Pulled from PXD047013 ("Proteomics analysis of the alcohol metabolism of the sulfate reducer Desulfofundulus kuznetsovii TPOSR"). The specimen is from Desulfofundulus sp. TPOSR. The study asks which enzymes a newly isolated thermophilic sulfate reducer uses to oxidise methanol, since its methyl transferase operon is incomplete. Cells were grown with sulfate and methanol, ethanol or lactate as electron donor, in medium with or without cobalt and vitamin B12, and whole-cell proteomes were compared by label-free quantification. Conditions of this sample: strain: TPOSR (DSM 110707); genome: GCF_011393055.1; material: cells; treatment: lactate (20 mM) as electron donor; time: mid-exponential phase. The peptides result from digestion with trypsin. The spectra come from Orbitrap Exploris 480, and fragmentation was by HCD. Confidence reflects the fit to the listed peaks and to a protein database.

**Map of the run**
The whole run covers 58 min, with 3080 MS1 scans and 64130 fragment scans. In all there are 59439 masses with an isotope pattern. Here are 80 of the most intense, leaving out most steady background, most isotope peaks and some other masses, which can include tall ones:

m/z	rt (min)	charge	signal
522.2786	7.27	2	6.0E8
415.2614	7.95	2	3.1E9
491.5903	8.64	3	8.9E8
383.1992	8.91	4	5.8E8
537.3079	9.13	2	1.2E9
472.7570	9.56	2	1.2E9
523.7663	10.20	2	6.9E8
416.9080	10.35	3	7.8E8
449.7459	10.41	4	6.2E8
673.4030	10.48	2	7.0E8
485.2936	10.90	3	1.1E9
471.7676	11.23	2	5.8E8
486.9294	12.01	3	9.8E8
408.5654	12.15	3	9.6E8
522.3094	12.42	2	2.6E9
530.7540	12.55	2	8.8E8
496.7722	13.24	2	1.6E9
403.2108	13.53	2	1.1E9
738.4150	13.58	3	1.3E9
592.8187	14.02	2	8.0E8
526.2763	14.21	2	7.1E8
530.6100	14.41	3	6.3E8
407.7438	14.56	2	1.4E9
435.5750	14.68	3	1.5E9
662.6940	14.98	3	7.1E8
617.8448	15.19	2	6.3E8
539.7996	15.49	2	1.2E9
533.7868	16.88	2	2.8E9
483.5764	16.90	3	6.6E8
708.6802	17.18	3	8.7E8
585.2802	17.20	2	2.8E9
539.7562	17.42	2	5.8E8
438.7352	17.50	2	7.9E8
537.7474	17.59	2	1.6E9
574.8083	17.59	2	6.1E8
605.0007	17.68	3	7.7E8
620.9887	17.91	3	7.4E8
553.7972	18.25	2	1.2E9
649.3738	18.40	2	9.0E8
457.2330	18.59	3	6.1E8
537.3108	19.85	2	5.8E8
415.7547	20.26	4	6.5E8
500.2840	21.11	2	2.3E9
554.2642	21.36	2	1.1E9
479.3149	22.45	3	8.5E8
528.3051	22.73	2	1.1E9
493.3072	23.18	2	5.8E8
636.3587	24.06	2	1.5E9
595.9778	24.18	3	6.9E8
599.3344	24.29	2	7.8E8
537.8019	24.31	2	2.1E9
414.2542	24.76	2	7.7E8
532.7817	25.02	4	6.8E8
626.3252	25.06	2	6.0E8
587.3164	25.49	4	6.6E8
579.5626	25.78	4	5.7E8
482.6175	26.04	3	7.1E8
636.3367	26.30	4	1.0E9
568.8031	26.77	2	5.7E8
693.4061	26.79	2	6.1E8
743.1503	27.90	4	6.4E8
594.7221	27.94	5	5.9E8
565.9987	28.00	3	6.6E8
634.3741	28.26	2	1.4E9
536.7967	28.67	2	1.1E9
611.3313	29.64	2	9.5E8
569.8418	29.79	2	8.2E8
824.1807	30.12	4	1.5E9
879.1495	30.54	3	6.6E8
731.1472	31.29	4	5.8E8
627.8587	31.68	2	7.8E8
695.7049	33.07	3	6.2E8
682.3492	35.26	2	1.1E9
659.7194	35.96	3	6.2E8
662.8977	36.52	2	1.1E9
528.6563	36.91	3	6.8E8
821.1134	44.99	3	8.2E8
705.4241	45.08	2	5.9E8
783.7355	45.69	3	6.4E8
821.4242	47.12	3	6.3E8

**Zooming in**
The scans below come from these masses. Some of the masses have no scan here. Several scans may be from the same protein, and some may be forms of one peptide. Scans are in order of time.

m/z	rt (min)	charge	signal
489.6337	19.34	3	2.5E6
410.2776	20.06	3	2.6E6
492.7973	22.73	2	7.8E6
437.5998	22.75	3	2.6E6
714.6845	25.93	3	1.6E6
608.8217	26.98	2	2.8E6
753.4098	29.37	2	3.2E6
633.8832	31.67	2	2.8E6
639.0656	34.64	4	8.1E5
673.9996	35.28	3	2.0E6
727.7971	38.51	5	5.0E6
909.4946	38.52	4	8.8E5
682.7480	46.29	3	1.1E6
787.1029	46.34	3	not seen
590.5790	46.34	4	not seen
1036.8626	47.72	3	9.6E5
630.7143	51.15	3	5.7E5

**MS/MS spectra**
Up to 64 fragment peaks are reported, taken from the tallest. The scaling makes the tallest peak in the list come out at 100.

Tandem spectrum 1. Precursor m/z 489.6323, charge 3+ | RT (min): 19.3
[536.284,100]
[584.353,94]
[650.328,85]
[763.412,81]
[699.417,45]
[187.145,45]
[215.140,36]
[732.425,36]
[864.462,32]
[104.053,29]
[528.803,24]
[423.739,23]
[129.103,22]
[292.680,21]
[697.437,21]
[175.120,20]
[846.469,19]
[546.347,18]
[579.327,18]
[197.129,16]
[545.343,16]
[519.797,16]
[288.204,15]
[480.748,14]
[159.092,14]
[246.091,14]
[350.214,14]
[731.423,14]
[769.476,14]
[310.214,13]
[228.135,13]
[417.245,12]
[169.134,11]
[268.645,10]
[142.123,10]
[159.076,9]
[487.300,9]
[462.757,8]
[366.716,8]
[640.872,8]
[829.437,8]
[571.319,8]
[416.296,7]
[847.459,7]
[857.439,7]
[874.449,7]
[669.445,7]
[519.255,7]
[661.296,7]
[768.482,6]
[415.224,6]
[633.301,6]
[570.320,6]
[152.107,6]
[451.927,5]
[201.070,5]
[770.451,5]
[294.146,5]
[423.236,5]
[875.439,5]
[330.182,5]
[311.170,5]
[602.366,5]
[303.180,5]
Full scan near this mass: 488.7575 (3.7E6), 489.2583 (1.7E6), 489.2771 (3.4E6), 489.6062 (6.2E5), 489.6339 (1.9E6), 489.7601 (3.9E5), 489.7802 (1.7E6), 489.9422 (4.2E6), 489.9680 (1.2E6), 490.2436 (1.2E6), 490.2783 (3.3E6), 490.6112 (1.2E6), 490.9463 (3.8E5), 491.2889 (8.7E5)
Annotation: [(416.296, "y3 +LRK"), (602.366, "y5 +AD"), (699.417, "y6 +P"), (350.214, "y6^2+"), (770.451, "y7 +A"), (584.353, "b5"), (292.680, "b5^2+"), (697.437, "b6 +L"), (768.482, "b7 +A"), (129.103, "y1-H2O"), (669.445, "a6")]
Possible identities: {"RITVNLAPADLRK": "fairly confident"}

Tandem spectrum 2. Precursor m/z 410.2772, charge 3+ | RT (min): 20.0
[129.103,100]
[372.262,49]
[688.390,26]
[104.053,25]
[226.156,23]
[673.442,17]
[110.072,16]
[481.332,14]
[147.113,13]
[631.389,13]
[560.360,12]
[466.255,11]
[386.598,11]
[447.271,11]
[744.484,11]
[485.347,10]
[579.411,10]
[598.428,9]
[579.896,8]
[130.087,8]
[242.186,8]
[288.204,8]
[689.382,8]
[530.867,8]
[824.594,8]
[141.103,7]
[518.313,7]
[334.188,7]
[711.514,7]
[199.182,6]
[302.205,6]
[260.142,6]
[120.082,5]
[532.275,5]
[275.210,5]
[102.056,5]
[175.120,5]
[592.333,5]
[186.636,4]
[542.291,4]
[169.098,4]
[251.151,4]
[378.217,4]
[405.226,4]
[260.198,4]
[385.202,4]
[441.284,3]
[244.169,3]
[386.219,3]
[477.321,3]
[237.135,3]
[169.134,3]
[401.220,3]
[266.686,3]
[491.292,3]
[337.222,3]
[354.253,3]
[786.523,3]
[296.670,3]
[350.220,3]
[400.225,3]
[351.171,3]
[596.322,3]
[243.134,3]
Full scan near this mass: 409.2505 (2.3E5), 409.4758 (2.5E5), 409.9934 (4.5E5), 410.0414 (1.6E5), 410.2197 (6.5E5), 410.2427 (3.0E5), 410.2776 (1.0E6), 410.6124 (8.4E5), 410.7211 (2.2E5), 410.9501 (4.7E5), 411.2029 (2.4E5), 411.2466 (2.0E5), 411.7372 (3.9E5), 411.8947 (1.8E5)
Annotation: [(147.113, "y1 +K"), (275.210, "y2 +K"), (372.262, "y3 +P"), (186.636, "y3^2+"), (485.347, "y4 +I"), (598.428, "y5 +L"), (711.514, "y6 +L"), (824.594, "y7 +L"), (481.332, "y8^2+ +H"), (530.867, "y9^2+ +V"), (386.598, "y10^3+ +P"), (169.098, "b2 +AP"), (405.226, "b4 +VH"), (518.313, "b5 +L"), (631.389, "b6 +L"), (744.484, "b7 +L"), (129.103, "y1-H2O"), (130.087, "y1-NH3"), (354.253, "y3-H2O"), (141.103, "a2"), (334.188, "int(PVH)"), (350.220, "int(VHL)"), (447.271, "int(PVHL)"), (477.321, "int(HLLL)"), (560.360, "int(PVHLL)"), (673.442, "int(PVHLLL)"), (110.072, "imm(H)")]
Possible identities: {"APVHLLLIPKK": "confident"}

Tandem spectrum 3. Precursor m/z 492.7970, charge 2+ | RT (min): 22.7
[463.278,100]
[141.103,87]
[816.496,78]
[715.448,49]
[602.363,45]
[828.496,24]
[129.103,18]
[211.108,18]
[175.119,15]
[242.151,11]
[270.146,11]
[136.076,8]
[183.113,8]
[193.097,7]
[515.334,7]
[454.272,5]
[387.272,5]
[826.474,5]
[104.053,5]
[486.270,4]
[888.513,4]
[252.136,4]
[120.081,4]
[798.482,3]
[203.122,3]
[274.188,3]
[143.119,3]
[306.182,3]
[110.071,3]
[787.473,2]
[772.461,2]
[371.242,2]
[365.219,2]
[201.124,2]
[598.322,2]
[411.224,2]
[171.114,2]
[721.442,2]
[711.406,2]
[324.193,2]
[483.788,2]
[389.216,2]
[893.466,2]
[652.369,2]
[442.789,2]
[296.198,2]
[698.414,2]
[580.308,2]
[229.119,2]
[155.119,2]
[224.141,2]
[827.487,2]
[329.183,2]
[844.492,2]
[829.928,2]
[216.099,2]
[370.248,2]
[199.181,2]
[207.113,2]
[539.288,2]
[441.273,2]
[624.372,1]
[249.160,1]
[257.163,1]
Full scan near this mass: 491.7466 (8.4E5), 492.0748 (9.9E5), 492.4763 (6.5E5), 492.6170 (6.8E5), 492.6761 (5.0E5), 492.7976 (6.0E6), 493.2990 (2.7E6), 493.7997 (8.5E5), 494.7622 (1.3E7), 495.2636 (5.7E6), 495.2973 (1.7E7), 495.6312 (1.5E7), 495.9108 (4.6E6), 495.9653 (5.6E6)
Annotation: [(175.119, "y1 +R"), (387.272, "y3 +VL"), (515.334, "y4 +Q"), (602.363, "y5 +S"), (715.448, "y6 +L"), (816.496, "y7 +T"), (270.146, "b3 +PAT"), (598.322, "b6 +LSQ"), (370.248, "y3-NH3"), (798.482, "y7-H2O"), (252.136, "b3-H2O"), (365.219, "b4-H2O"), (580.308, "b6-H2O"), (141.103, "a2"), (242.151, "a3"), (483.788, "prec-H2O^2+"), (183.113, "int(LS-H2O)"), (201.124, "int(LS)"), (216.099, "int(SQ)"), (329.183, "int(LSQ)")]
Possible identities: {"PATLSQVLR": "fairly confident", "PATLSQLVR": "doubtful"}
Two adjacent residues could be the other way round.

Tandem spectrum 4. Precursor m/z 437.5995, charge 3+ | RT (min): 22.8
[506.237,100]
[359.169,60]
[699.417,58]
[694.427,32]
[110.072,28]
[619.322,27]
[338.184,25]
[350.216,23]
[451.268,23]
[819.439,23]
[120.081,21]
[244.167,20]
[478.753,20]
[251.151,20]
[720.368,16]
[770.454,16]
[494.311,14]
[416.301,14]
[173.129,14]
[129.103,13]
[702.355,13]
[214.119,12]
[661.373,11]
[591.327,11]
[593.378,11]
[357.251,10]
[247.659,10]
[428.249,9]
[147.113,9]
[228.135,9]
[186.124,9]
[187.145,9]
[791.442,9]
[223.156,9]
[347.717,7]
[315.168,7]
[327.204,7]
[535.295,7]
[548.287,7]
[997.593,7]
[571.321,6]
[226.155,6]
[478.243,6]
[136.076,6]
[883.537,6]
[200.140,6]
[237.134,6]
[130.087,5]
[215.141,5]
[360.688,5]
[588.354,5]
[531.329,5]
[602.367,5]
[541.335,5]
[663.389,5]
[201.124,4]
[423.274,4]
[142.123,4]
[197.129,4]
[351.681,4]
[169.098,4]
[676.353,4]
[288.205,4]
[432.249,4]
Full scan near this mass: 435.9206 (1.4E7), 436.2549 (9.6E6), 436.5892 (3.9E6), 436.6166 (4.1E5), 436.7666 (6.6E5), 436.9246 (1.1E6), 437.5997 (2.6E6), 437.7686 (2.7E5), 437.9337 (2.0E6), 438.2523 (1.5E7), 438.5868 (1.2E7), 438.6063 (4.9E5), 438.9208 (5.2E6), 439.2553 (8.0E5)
Relative to scan 1, this peptide measures about 156.10 Da lighter. Recurring here: scan 1's y3, y5, y6, y6^2+ and y7. Shifted by that mass: scan 1's b5 to 428.249 (b4 here), b6 to 541.335 (b5 here).
Annotation: [(147.113, "y1 +K"), (416.301, "y3 +LR"), (531.329, "y4 +D"), (602.367, "y5 +A"), (699.417, "y6 +P"), (350.216, "y6^2+"), (770.454, "y7 +A"), (883.537, "y8 +L"), (997.593, "y9 +N"), (215.141, "b2 +IT"), (428.249, "b4 +VN"), (541.335, "b5 +L"), (129.103, "y1-H2O"), (130.087, "y1-NH3"), (200.140, "y3-NH3^2+"), (197.129, "b2-H2O"), (187.145, "a2"), (315.168, "int(TVN)"), (327.204, "int(VNL)")]
Possible identities: {"ITVNLAPADLRK": "confident"}
Apparently also in the isolation window: RSDFITVHLPK, 3+, precursor 438.25. Ions: y2 244.167, y3 357.251, b3 359.169, y4 494.311, b4 506.237, y5 593.378, b5 619.322, y6 694.427, b6 720.368, b7 819.439

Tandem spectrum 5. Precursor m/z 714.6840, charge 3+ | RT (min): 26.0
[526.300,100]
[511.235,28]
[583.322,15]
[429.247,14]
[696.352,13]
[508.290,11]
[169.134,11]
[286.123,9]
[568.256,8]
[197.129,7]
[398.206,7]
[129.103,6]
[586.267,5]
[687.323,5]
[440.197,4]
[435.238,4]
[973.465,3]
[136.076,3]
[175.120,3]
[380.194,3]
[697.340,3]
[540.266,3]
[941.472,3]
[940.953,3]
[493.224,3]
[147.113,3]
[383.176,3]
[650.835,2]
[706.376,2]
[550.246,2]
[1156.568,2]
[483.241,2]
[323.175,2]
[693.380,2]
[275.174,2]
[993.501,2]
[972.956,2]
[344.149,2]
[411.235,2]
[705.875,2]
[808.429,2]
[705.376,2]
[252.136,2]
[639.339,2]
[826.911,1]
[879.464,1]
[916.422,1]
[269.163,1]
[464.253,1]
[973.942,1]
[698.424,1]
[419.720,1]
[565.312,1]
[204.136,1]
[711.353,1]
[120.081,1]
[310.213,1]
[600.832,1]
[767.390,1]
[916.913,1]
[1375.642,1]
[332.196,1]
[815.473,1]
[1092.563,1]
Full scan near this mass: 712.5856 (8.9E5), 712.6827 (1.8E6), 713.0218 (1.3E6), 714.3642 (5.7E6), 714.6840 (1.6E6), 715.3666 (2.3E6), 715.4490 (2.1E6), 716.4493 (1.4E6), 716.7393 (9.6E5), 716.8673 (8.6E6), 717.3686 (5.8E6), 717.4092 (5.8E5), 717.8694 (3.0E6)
Annotation: -
Possible identities: no confident match

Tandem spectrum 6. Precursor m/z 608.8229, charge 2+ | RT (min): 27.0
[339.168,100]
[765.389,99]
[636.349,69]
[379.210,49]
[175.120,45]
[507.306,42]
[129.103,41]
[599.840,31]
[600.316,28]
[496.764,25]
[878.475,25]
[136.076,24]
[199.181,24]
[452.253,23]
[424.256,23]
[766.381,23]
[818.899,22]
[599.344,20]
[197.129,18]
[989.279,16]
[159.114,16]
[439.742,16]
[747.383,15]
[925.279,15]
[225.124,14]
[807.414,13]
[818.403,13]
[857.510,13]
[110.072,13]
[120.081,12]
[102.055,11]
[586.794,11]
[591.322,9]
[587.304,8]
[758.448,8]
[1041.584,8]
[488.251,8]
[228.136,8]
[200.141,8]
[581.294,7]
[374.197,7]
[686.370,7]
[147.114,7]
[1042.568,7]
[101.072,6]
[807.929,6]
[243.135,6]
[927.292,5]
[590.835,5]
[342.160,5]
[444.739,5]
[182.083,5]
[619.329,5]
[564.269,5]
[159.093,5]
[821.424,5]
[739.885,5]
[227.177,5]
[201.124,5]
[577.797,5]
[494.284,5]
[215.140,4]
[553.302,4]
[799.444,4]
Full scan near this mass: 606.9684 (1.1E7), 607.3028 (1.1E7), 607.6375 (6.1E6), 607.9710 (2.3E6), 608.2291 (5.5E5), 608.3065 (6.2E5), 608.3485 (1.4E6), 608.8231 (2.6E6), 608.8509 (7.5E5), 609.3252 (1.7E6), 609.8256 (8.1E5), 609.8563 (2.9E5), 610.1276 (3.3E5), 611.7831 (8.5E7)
Annotation: [(175.120, "y1 +R"), (379.210, "y3 +GF"), (507.306, "y4 +K"), (636.349, "y5 +E"), (765.389, "y6 +E"), (878.475, "y7 +L"), (439.742, "y7^2+"), (488.251, "y8^2+ +D(-18.01)"), (339.168, "b3 +QLD(-18.01)"), (452.253, "b4 +L"), (581.294, "b5 +E"), (747.383, "y6-H2O"), (374.197, "y6-H2O^2+"), (225.124, "b2-NH3"), (564.269, "b5-NH3"), (101.072, "a1"), (424.256, "a4"), (553.302, "a5"), (215.140, "int(LE-CO)"), (243.135, "int(LE)"), (102.055, "imm(E)"), (120.081, "imm(F)")]
Possible identities: {"QLD(-18.01)LEEKGFR": "fairly confident"}

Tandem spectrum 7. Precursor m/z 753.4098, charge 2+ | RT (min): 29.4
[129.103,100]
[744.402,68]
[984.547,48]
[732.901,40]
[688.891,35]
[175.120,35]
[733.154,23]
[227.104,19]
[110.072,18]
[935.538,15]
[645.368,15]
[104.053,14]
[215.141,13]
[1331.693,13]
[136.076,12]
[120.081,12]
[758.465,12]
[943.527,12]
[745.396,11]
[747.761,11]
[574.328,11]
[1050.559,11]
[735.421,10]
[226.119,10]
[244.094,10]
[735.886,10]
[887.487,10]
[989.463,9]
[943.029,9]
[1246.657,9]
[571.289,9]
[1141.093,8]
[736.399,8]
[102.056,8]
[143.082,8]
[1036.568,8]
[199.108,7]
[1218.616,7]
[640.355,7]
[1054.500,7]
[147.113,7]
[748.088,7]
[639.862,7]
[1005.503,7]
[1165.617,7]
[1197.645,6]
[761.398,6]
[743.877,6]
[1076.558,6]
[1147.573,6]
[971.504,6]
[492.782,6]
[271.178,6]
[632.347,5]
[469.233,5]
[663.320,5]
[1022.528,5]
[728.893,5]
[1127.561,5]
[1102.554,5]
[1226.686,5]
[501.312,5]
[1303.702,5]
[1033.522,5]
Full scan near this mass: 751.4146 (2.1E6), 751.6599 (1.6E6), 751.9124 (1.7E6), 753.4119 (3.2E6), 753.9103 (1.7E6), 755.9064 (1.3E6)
Annotation: [(175.120, "y1 +R"), (501.312, "y5"), (735.421, "y7 +SF"), (935.538, "y9 +SL"), (1050.559, "y10 +D"), (632.347, "y12^2+ +GR"), (688.891, "y13^2+ +I"), (571.289, "b5"), (1005.503, "b9"), (1076.558, "b10 +A"), (1147.573, "b11 +A"), (1218.616, "b12 +A"), (1331.693, "b13 +L"), (271.178, "y2-NH3"), (1033.522, "y10-NH3"), (1246.657, "y12-NH3"), (102.056, "a1"), (215.141, "a2"), (1303.702, "a13"), (744.402, "prec-H2O^2+"), (120.081, "imm(F)")]
Possible identities: {"EIGRDSLSFAAALR": "confident"}

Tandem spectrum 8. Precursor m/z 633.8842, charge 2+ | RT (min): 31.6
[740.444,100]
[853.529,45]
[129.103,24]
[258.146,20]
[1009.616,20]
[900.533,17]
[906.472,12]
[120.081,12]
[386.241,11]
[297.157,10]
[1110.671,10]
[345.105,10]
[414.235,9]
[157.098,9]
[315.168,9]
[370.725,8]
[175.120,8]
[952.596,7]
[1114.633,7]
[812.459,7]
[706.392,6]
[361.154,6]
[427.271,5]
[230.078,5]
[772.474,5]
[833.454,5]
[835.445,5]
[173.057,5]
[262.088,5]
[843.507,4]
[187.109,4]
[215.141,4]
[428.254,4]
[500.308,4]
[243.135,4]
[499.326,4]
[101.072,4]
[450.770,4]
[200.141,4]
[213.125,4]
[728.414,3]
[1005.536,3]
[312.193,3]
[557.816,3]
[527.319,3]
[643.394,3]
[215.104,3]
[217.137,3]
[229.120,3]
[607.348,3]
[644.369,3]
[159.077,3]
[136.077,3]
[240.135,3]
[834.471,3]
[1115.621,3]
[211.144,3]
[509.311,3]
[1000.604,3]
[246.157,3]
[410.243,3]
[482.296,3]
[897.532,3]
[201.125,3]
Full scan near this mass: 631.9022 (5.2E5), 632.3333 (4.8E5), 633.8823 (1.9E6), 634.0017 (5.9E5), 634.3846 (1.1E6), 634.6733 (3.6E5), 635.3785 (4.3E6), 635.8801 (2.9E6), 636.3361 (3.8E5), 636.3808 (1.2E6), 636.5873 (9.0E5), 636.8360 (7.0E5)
Annotation: [(175.120, "y1 +R"), (246.157, "y2 +A"), (643.394, "y6"), (740.444, "y7 +P"), (370.725, "y7^2+"), (853.529, "y8 +L"), (427.271, "y8^2+"), (952.596, "y9 +V"), (1009.616, "y10 +G"), (1110.671, "y11 +T"), (157.098, "b2 +GV"), (258.146, "b3 +T"), (315.168, "b4 +G"), (414.235, "b5 +V"), (527.319, "b6 +L"), (240.135, "b3-H2O"), (297.157, "b4-H2O"), (509.311, "b6-H2O"), (129.103, "a2"), (386.241, "a5"), (499.326, "a6"), (159.077, "int(TG)"), (201.125, "int(VT)"), (211.144, "int(LP)")]
Possible identities: {"GVTGVLPNVLAAR": "confident"}
Apparently also in the isolation window: DGGDVELVDVGADGVVKVR, 3+, precursor 633.67. Ions: b2 173.057, b3 230.078, b4 345.105, y7 772.474, y8 843.507, y9 900.533

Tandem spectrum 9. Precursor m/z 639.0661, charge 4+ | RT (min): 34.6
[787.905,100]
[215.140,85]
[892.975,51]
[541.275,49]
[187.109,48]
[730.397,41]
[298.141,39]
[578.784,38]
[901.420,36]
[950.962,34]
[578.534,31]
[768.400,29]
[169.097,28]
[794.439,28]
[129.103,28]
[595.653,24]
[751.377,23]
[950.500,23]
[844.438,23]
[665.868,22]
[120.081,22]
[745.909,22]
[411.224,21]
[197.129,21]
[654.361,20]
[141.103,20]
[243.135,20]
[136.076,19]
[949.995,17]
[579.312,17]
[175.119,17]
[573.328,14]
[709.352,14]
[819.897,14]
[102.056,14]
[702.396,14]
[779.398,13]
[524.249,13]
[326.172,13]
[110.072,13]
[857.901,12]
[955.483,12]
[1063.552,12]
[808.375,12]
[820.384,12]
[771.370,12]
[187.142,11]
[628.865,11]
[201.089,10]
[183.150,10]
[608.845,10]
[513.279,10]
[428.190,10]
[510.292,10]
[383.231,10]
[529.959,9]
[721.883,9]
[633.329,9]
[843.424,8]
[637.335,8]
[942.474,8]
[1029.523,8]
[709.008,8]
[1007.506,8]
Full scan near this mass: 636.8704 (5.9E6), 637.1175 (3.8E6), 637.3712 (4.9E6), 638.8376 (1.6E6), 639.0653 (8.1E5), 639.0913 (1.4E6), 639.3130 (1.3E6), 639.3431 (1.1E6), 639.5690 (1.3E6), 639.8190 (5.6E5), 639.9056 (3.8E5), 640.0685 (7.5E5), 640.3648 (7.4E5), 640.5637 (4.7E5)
Annotation: [(187.109, "y2 +PA"), (1029.523, "y9"), (633.329, "y11^2+ +HV"), (901.420, "y15^2+"), (950.962, "y16^2+ +V"), (1007.506, "y17^2+ +I"), (578.534, "y20^4+ +PAE"), (243.135, "b2 +EI"), (411.224, "b4 +PA"), (169.097, "y2-H2O"), (102.056, "a1"), (215.140, "a2"), (383.231, "a4"), (298.141, "int(PAE)"), (510.292, "int(PAEIV)"), (110.072, "imm(H)"), (120.081, "imm(F)"), (136.076, "imm(Y)"), (578.784, "y20^4+ iso1")]
Possible identities: {"EIPAEIVYEDEHVMAFKDIHPA": "fairly confident"}

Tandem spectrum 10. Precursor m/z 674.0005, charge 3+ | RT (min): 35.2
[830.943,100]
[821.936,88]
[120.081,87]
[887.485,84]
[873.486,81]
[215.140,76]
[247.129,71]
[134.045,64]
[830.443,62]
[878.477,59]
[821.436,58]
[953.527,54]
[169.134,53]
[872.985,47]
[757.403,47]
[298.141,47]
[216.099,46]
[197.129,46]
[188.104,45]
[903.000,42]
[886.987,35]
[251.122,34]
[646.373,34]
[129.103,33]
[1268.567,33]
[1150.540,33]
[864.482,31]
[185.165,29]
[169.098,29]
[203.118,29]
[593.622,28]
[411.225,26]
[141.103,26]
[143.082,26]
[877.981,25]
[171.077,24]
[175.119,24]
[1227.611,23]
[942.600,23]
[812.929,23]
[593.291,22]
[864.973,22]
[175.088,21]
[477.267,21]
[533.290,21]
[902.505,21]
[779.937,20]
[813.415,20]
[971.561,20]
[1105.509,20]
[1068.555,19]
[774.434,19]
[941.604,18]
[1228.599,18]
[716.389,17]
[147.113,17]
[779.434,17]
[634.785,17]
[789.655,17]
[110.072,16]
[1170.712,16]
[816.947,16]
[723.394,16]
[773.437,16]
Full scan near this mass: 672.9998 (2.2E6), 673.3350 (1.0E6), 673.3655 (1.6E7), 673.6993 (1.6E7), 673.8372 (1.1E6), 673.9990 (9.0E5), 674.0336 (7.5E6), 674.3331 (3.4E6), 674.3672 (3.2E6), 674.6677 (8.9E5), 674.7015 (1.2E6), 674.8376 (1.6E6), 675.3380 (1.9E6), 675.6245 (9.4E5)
Annotation: [(147.113, "y1 +K"), (1105.509, "y9"), (1268.567, "y10 +Y"), (634.785, "y10^2+"), (593.291, "y15^3+"), (411.225, "b4"), (129.103, "y1-H2O"), (215.140, "a2"), (110.072, "imm(H)"), (120.081, "imm(F)"), (593.622, "y15^3+ iso1")]
Possible identities: {"EIPAEIVYEDEHVMAFK": "fairly confident"}

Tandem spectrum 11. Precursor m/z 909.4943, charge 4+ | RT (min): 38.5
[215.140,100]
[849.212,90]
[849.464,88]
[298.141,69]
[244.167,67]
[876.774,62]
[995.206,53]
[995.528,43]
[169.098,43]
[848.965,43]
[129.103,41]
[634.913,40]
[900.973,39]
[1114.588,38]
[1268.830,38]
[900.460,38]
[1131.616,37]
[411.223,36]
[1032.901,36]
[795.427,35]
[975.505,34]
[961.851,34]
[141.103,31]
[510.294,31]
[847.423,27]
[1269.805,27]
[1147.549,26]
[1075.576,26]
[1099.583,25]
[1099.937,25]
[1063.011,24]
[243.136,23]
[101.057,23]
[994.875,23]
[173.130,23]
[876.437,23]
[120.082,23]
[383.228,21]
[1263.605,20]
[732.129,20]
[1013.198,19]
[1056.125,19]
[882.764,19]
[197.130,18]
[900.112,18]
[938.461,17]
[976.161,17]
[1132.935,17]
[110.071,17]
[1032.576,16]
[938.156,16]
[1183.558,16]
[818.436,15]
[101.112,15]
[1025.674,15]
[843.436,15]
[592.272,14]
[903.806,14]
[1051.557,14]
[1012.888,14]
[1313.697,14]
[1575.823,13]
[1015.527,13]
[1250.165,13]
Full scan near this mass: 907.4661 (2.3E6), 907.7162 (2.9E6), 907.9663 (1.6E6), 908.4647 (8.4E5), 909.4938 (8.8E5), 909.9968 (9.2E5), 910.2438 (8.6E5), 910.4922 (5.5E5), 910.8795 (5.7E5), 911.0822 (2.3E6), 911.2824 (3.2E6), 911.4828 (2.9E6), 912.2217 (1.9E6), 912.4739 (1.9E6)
Against scan 9, the neutral mass is about 1081.71 Da heavier. Shared peaks include that scan's b2 and b4. Shifted by that mass, divided by the ion's charge: that scan's y2 to 1268.830 (y12 here), y20^4+ to 848.965 (y30^4+ here).
Annotation: [(244.167, "y2 +PK"), (1268.830, "y12"), (634.913, "y12^2+"), (1056.125, "y19^2+"), (961.851, "y25^3+"), (994.875, "y26^3+ +V"), (1032.576, "y27^3+ +I"), (1075.576, "y28^3+ +E"), (1131.616, "y30^3+ +PA"), (848.965, "y30^4+"), (243.136, "b2 +EI"), (411.223, "b4 +PA"), (129.103, "y1-H2O"), (215.140, "a2"), (298.141, "int(PAE)"), (510.294, "int(PAEIV)"), (110.071, "imm(H)"), (120.082, "imm(F)"), (849.212, "y30^4+ iso1"), (849.464, "y30^4+ iso2"), (995.206, "y26^3+ iso1"), (1032.901, "y27^3+ iso1")]
Possible identities: {"EIPAEIVYEDEHVMAFKDIHPAAPVHLLLIPK": "fairly confident"}

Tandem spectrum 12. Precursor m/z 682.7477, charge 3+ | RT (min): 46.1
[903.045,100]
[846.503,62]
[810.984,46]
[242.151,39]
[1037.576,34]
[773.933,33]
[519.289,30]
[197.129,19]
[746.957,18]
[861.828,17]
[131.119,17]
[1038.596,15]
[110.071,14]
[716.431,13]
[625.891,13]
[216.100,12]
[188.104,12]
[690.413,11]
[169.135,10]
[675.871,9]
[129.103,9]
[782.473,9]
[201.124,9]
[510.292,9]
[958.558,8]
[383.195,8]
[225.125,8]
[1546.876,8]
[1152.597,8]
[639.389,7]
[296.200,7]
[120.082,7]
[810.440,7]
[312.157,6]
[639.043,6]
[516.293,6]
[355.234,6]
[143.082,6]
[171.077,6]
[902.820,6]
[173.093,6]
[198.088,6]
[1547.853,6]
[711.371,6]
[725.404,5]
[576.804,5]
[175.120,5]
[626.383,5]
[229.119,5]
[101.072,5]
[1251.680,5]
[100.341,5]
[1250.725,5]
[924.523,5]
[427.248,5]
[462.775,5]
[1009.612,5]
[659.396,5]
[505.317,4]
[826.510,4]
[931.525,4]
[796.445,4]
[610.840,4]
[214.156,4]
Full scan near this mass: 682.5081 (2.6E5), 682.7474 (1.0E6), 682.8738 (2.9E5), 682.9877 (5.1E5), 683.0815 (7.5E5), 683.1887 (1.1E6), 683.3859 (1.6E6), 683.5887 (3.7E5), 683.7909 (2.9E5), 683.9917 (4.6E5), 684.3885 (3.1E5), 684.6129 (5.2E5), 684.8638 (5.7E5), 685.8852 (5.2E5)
Annotation: [(175.120, "y1 +R"), (625.891, "y11^2+"), (690.413, "y12^2+ +E"), (746.957, "y13^2+ +L"), (782.473, "y14^2+ +A"), (810.984, "y15^2+ +G"), (846.503, "y16^2+ +A"), (903.045, "y17^2+ +L"), (242.151, "b2 +LQ"), (355.234, "b3 +L"), (958.558, "y18-NH3^2+"), (225.125, "b2-NH3"), (214.156, "a2"), (101.072, "imm(Q)")]
Possible identities: {"LQLAGALEGVIAQQLLPRR": "fairly confident"}

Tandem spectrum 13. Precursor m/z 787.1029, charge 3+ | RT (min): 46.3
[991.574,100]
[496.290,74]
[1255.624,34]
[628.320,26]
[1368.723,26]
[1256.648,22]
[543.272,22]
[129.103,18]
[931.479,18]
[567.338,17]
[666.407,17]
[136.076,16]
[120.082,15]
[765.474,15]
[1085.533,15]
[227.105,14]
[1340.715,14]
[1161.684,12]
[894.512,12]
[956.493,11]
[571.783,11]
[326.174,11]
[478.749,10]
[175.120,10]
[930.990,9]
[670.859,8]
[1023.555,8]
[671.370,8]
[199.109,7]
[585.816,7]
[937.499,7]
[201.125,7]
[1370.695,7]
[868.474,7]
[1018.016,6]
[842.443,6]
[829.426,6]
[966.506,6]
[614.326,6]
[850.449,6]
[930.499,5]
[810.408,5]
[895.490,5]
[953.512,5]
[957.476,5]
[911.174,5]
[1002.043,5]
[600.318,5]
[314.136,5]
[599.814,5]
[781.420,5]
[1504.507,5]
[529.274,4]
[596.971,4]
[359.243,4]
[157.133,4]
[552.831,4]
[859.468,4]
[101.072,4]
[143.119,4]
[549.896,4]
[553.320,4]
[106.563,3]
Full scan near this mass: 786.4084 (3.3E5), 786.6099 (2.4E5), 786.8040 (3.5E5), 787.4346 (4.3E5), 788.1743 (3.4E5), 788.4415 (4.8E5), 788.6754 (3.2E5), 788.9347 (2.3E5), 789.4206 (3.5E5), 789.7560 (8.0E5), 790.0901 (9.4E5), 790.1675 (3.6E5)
Annotation: [(175.120, "y1 +R"), (359.243, "y3 +LA"), (567.338, "y5 +AH"), (666.407, "y6 +V"), (765.474, "y7 +V"), (894.512, "y8 +E"), (991.574, "y9 +P"), (552.831, "y10^2+ +L"), (1161.684, "y11 +G"), (227.105, "b2 +PE"), (496.290, "b4 +RI"), (956.493, "b8"), (478.749, "b8^2+"), (1085.533, "b9 +E"), (543.272, "b9^2+"), (599.814, "b10^2+ +L"), (1255.624, "b11 +G"), (628.320, "b11^2+"), (1368.723, "b12 +L"), (199.109, "a2"), (781.420, "prec-NH3^3+"), (326.174, "int(PEV)"), (120.082, "imm(F)"), (600.318, "b10^2+ iso1")]
Possible identities: {"PERIPTFDELGLPEVVAHLAR": "confident"}

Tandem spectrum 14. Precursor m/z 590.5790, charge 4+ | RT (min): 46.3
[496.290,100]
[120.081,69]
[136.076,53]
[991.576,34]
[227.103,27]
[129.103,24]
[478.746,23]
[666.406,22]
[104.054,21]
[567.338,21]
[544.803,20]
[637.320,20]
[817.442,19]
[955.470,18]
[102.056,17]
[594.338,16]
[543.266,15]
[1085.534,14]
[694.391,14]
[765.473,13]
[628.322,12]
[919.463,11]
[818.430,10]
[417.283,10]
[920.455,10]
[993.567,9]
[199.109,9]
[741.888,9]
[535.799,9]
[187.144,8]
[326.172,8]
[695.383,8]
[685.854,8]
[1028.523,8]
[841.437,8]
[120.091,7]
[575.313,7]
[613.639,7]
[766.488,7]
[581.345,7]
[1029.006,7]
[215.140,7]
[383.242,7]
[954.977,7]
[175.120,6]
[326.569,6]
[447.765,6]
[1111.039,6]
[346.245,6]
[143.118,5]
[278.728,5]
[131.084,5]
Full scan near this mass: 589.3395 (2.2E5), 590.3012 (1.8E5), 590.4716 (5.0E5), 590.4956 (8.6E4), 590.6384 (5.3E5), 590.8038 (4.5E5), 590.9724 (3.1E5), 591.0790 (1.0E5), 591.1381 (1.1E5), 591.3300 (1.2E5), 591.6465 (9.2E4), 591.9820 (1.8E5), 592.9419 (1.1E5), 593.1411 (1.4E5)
Same neutral mass as scan 13, at another charge and at about the same time. Shared peaks include that scan's b9, b9^2+, b11^2+, y1, y5, y6, y7 and y9.
Annotation: [(175.120, "y1 +R"), (567.338, "y5"), (666.406, "y6 +V"), (765.473, "y7 +V"), (383.242, "y7^2+"), (447.765, "y8^2+ +E"), (991.576, "y9 +P"), (581.345, "y11^2+ +GL"), (227.103, "b2 +PE"), (496.290, "b4 +RI"), (694.391, "b6 +PT"), (478.746, "b8^2+ +FD"), (1085.534, "b9 +E"), (543.266, "b9^2+"), (628.322, "b11^2+ +LG"), (199.109, "a2"), (326.172, "int(PEV)"), (102.056, "imm(E)"), (120.081, "imm(F)")]
Possible identities: {"PERIPTFDELGLPEVVAHLAR": "confident"}

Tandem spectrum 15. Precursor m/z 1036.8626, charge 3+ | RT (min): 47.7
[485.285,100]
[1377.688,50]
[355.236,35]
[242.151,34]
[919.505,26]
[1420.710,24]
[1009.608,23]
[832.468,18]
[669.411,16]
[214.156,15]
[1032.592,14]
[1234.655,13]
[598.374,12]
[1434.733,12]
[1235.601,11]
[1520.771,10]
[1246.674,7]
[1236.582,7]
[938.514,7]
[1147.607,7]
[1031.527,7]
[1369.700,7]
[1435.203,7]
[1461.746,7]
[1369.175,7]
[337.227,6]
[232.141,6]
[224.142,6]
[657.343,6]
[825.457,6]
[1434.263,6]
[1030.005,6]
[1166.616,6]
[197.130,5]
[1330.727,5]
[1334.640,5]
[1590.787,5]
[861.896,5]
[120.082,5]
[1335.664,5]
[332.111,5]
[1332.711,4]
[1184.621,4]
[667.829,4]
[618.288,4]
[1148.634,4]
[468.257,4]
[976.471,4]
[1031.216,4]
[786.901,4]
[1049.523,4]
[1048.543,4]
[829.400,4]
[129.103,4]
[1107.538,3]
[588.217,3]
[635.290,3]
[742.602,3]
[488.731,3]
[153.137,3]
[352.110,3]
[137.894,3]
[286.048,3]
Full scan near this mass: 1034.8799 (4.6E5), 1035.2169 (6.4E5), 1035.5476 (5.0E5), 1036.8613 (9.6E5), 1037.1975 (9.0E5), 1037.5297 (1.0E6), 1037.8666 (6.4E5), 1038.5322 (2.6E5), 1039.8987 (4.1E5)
Annotation: [(232.141, "y2 +GR"), (485.285, "y5 +PGV"), (598.374, "y6 +I"), (669.411, "y7 +A"), (832.468, "y8 +Y"), (919.505, "y9 +S"), (1032.592, "y10 +L"), (1147.607, "y11 +D"), (1234.655, "y12 +S"), (1420.710, "y14 +GE"), (1377.688, "y25^2+"), (242.151, "b2 +QL"), (355.236, "b3 +I"), (1461.746, "b12"), (468.257, "y5-NH3"), (1369.175, "y25-NH3^2+"), (224.142, "b2-H2O"), (337.227, "b3-H2O"), (1166.616, "b10-NH3"), (657.343, "b11-NH3^2+"), (786.901, "b13-NH3^2+"), (1030.005, "b18-H2O^2+"), (214.156, "a2"), (332.111, "int(ESD)"), (120.082, "imm(F)")]
Possible identities: {"QLIPGDRFQQFMQVGESDLSYAIPGVGR": "fairly confident"}

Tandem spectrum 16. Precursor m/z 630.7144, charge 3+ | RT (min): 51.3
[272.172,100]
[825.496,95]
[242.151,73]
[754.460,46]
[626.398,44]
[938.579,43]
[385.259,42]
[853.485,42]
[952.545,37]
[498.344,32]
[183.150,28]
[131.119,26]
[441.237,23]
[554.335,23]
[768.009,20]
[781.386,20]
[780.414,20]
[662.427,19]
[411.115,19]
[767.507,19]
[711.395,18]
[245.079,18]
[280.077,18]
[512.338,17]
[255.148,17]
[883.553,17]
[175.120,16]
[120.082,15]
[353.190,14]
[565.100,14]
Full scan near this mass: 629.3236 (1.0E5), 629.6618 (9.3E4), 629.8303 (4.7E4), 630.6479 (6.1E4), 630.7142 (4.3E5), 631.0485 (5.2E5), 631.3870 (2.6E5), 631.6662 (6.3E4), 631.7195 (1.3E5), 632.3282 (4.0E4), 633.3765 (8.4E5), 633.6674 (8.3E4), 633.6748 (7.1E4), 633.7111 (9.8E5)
Annotation: [(175.120, "y1 +R"), (272.172, "y2 +P"), (385.259, "y3 +L"), (498.344, "y4 +L"), (626.398, "y5 +Q"), (754.460, "y6 +Q"), (825.496, "y7 +A"), (938.579, "y8 +I"), (242.151, "b2 +LQ"), (554.335, "b6"), (853.485, "b9 +LEG"), (952.545, "b10 +V"), (255.148, "y2-NH3")]
Possible identities: {"LQLAGALEGVIAQQLLPR": "confident"}

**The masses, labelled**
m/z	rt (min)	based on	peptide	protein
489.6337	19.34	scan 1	RITVNLAPADLRK	Magnesium chelatase family protein (A0A1M6LXE5)
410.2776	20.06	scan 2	APVHLLLIPKK	Histidine triad (HIT) family protein (A0A1M6AAM8)
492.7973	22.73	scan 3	PATLSQVLR	selD
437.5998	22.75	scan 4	ITVNLAPADLRK	Magnesium chelatase family protein (A0A1M6LXE5)
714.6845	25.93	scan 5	unknown	-
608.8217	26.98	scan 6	QLD(-18.01)LEEKGFR	Histidine triad (HIT) family protein (A0A1M6AAM8)
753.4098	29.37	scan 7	EIGRDSLSFAAALR	Twitching motility protein PilT (A0A1M6GFU5)
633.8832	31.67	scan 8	GVTGVLPNVLAAR	Magnesium chelatase family protein (A0A1M6LXE5)
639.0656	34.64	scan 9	EIPAEIVYEDEHVMAFKDIHPA	Histidine triad (HIT) family protein (A0A1M6AAM8)
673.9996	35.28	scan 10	EIPAEIVYEDEHVMAFK	Histidine triad (HIT) family protein (A0A1M6AAM8)
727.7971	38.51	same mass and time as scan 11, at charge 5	EIPAEIVYEDEHVMAFKDIHPAAPVHLLLIPK	Histidine triad (HIT) family protein (A0A1M6AAM8)
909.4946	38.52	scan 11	EIPAEIVYEDEHVMAFKDIHPAAPVHLLLIPK	Histidine triad (HIT) family protein (A0A1M6AAM8)
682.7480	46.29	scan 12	LQLAGALEGVIAQQLLPRR	Twitching motility protein PilT (A0A1M6GFU5)
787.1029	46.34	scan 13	PERIPTFDELGLPEVVAHLAR	Twitching motility protein PilT (A0A1M6GFU5)
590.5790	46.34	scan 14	PERIPTFDELGLPEVVAHLAR	Twitching motility protein PilT (A0A1M6GFU5)
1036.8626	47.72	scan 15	QLIPGDRFQQFMQVGESDLSYAIPGVGR	Twitching motility protein PilT (A0A1M6GFU5)
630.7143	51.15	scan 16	LQLAGALEGVIAQQLLPR	Twitching motility protein PilT (A0A1M6GFU5)

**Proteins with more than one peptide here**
- Scans 1, 4 and 8: 3 peptides of Magnesium chelatase family protein (SAMN02745219_03265, A0A1M6LXE5, Desulfofundulus thermosubterraneus). These scans cover residues 63-75 and 117-129 of its 511 residues.
- Scans 2, 6, 9, 10 and 11: 5 peptides of Histidine triad (HIT) family protein (SAMN02745219_00078, A0A1M6AAM8, Desulfofundulus thermosubterraneus). These scans cover residues 14-46 and 75-84 of its 115 residues.
- Scans 7, 12, 13, 14, 15 and 16: 5 peptides of Twitching motility protein PilT (SAMN02745219_01719, A0A1M6GFU5, Desulfofundulus thermosubterraneus). These scans cover residues 65-92, 112-132, 189-202 and 266-284 of its 361 residues.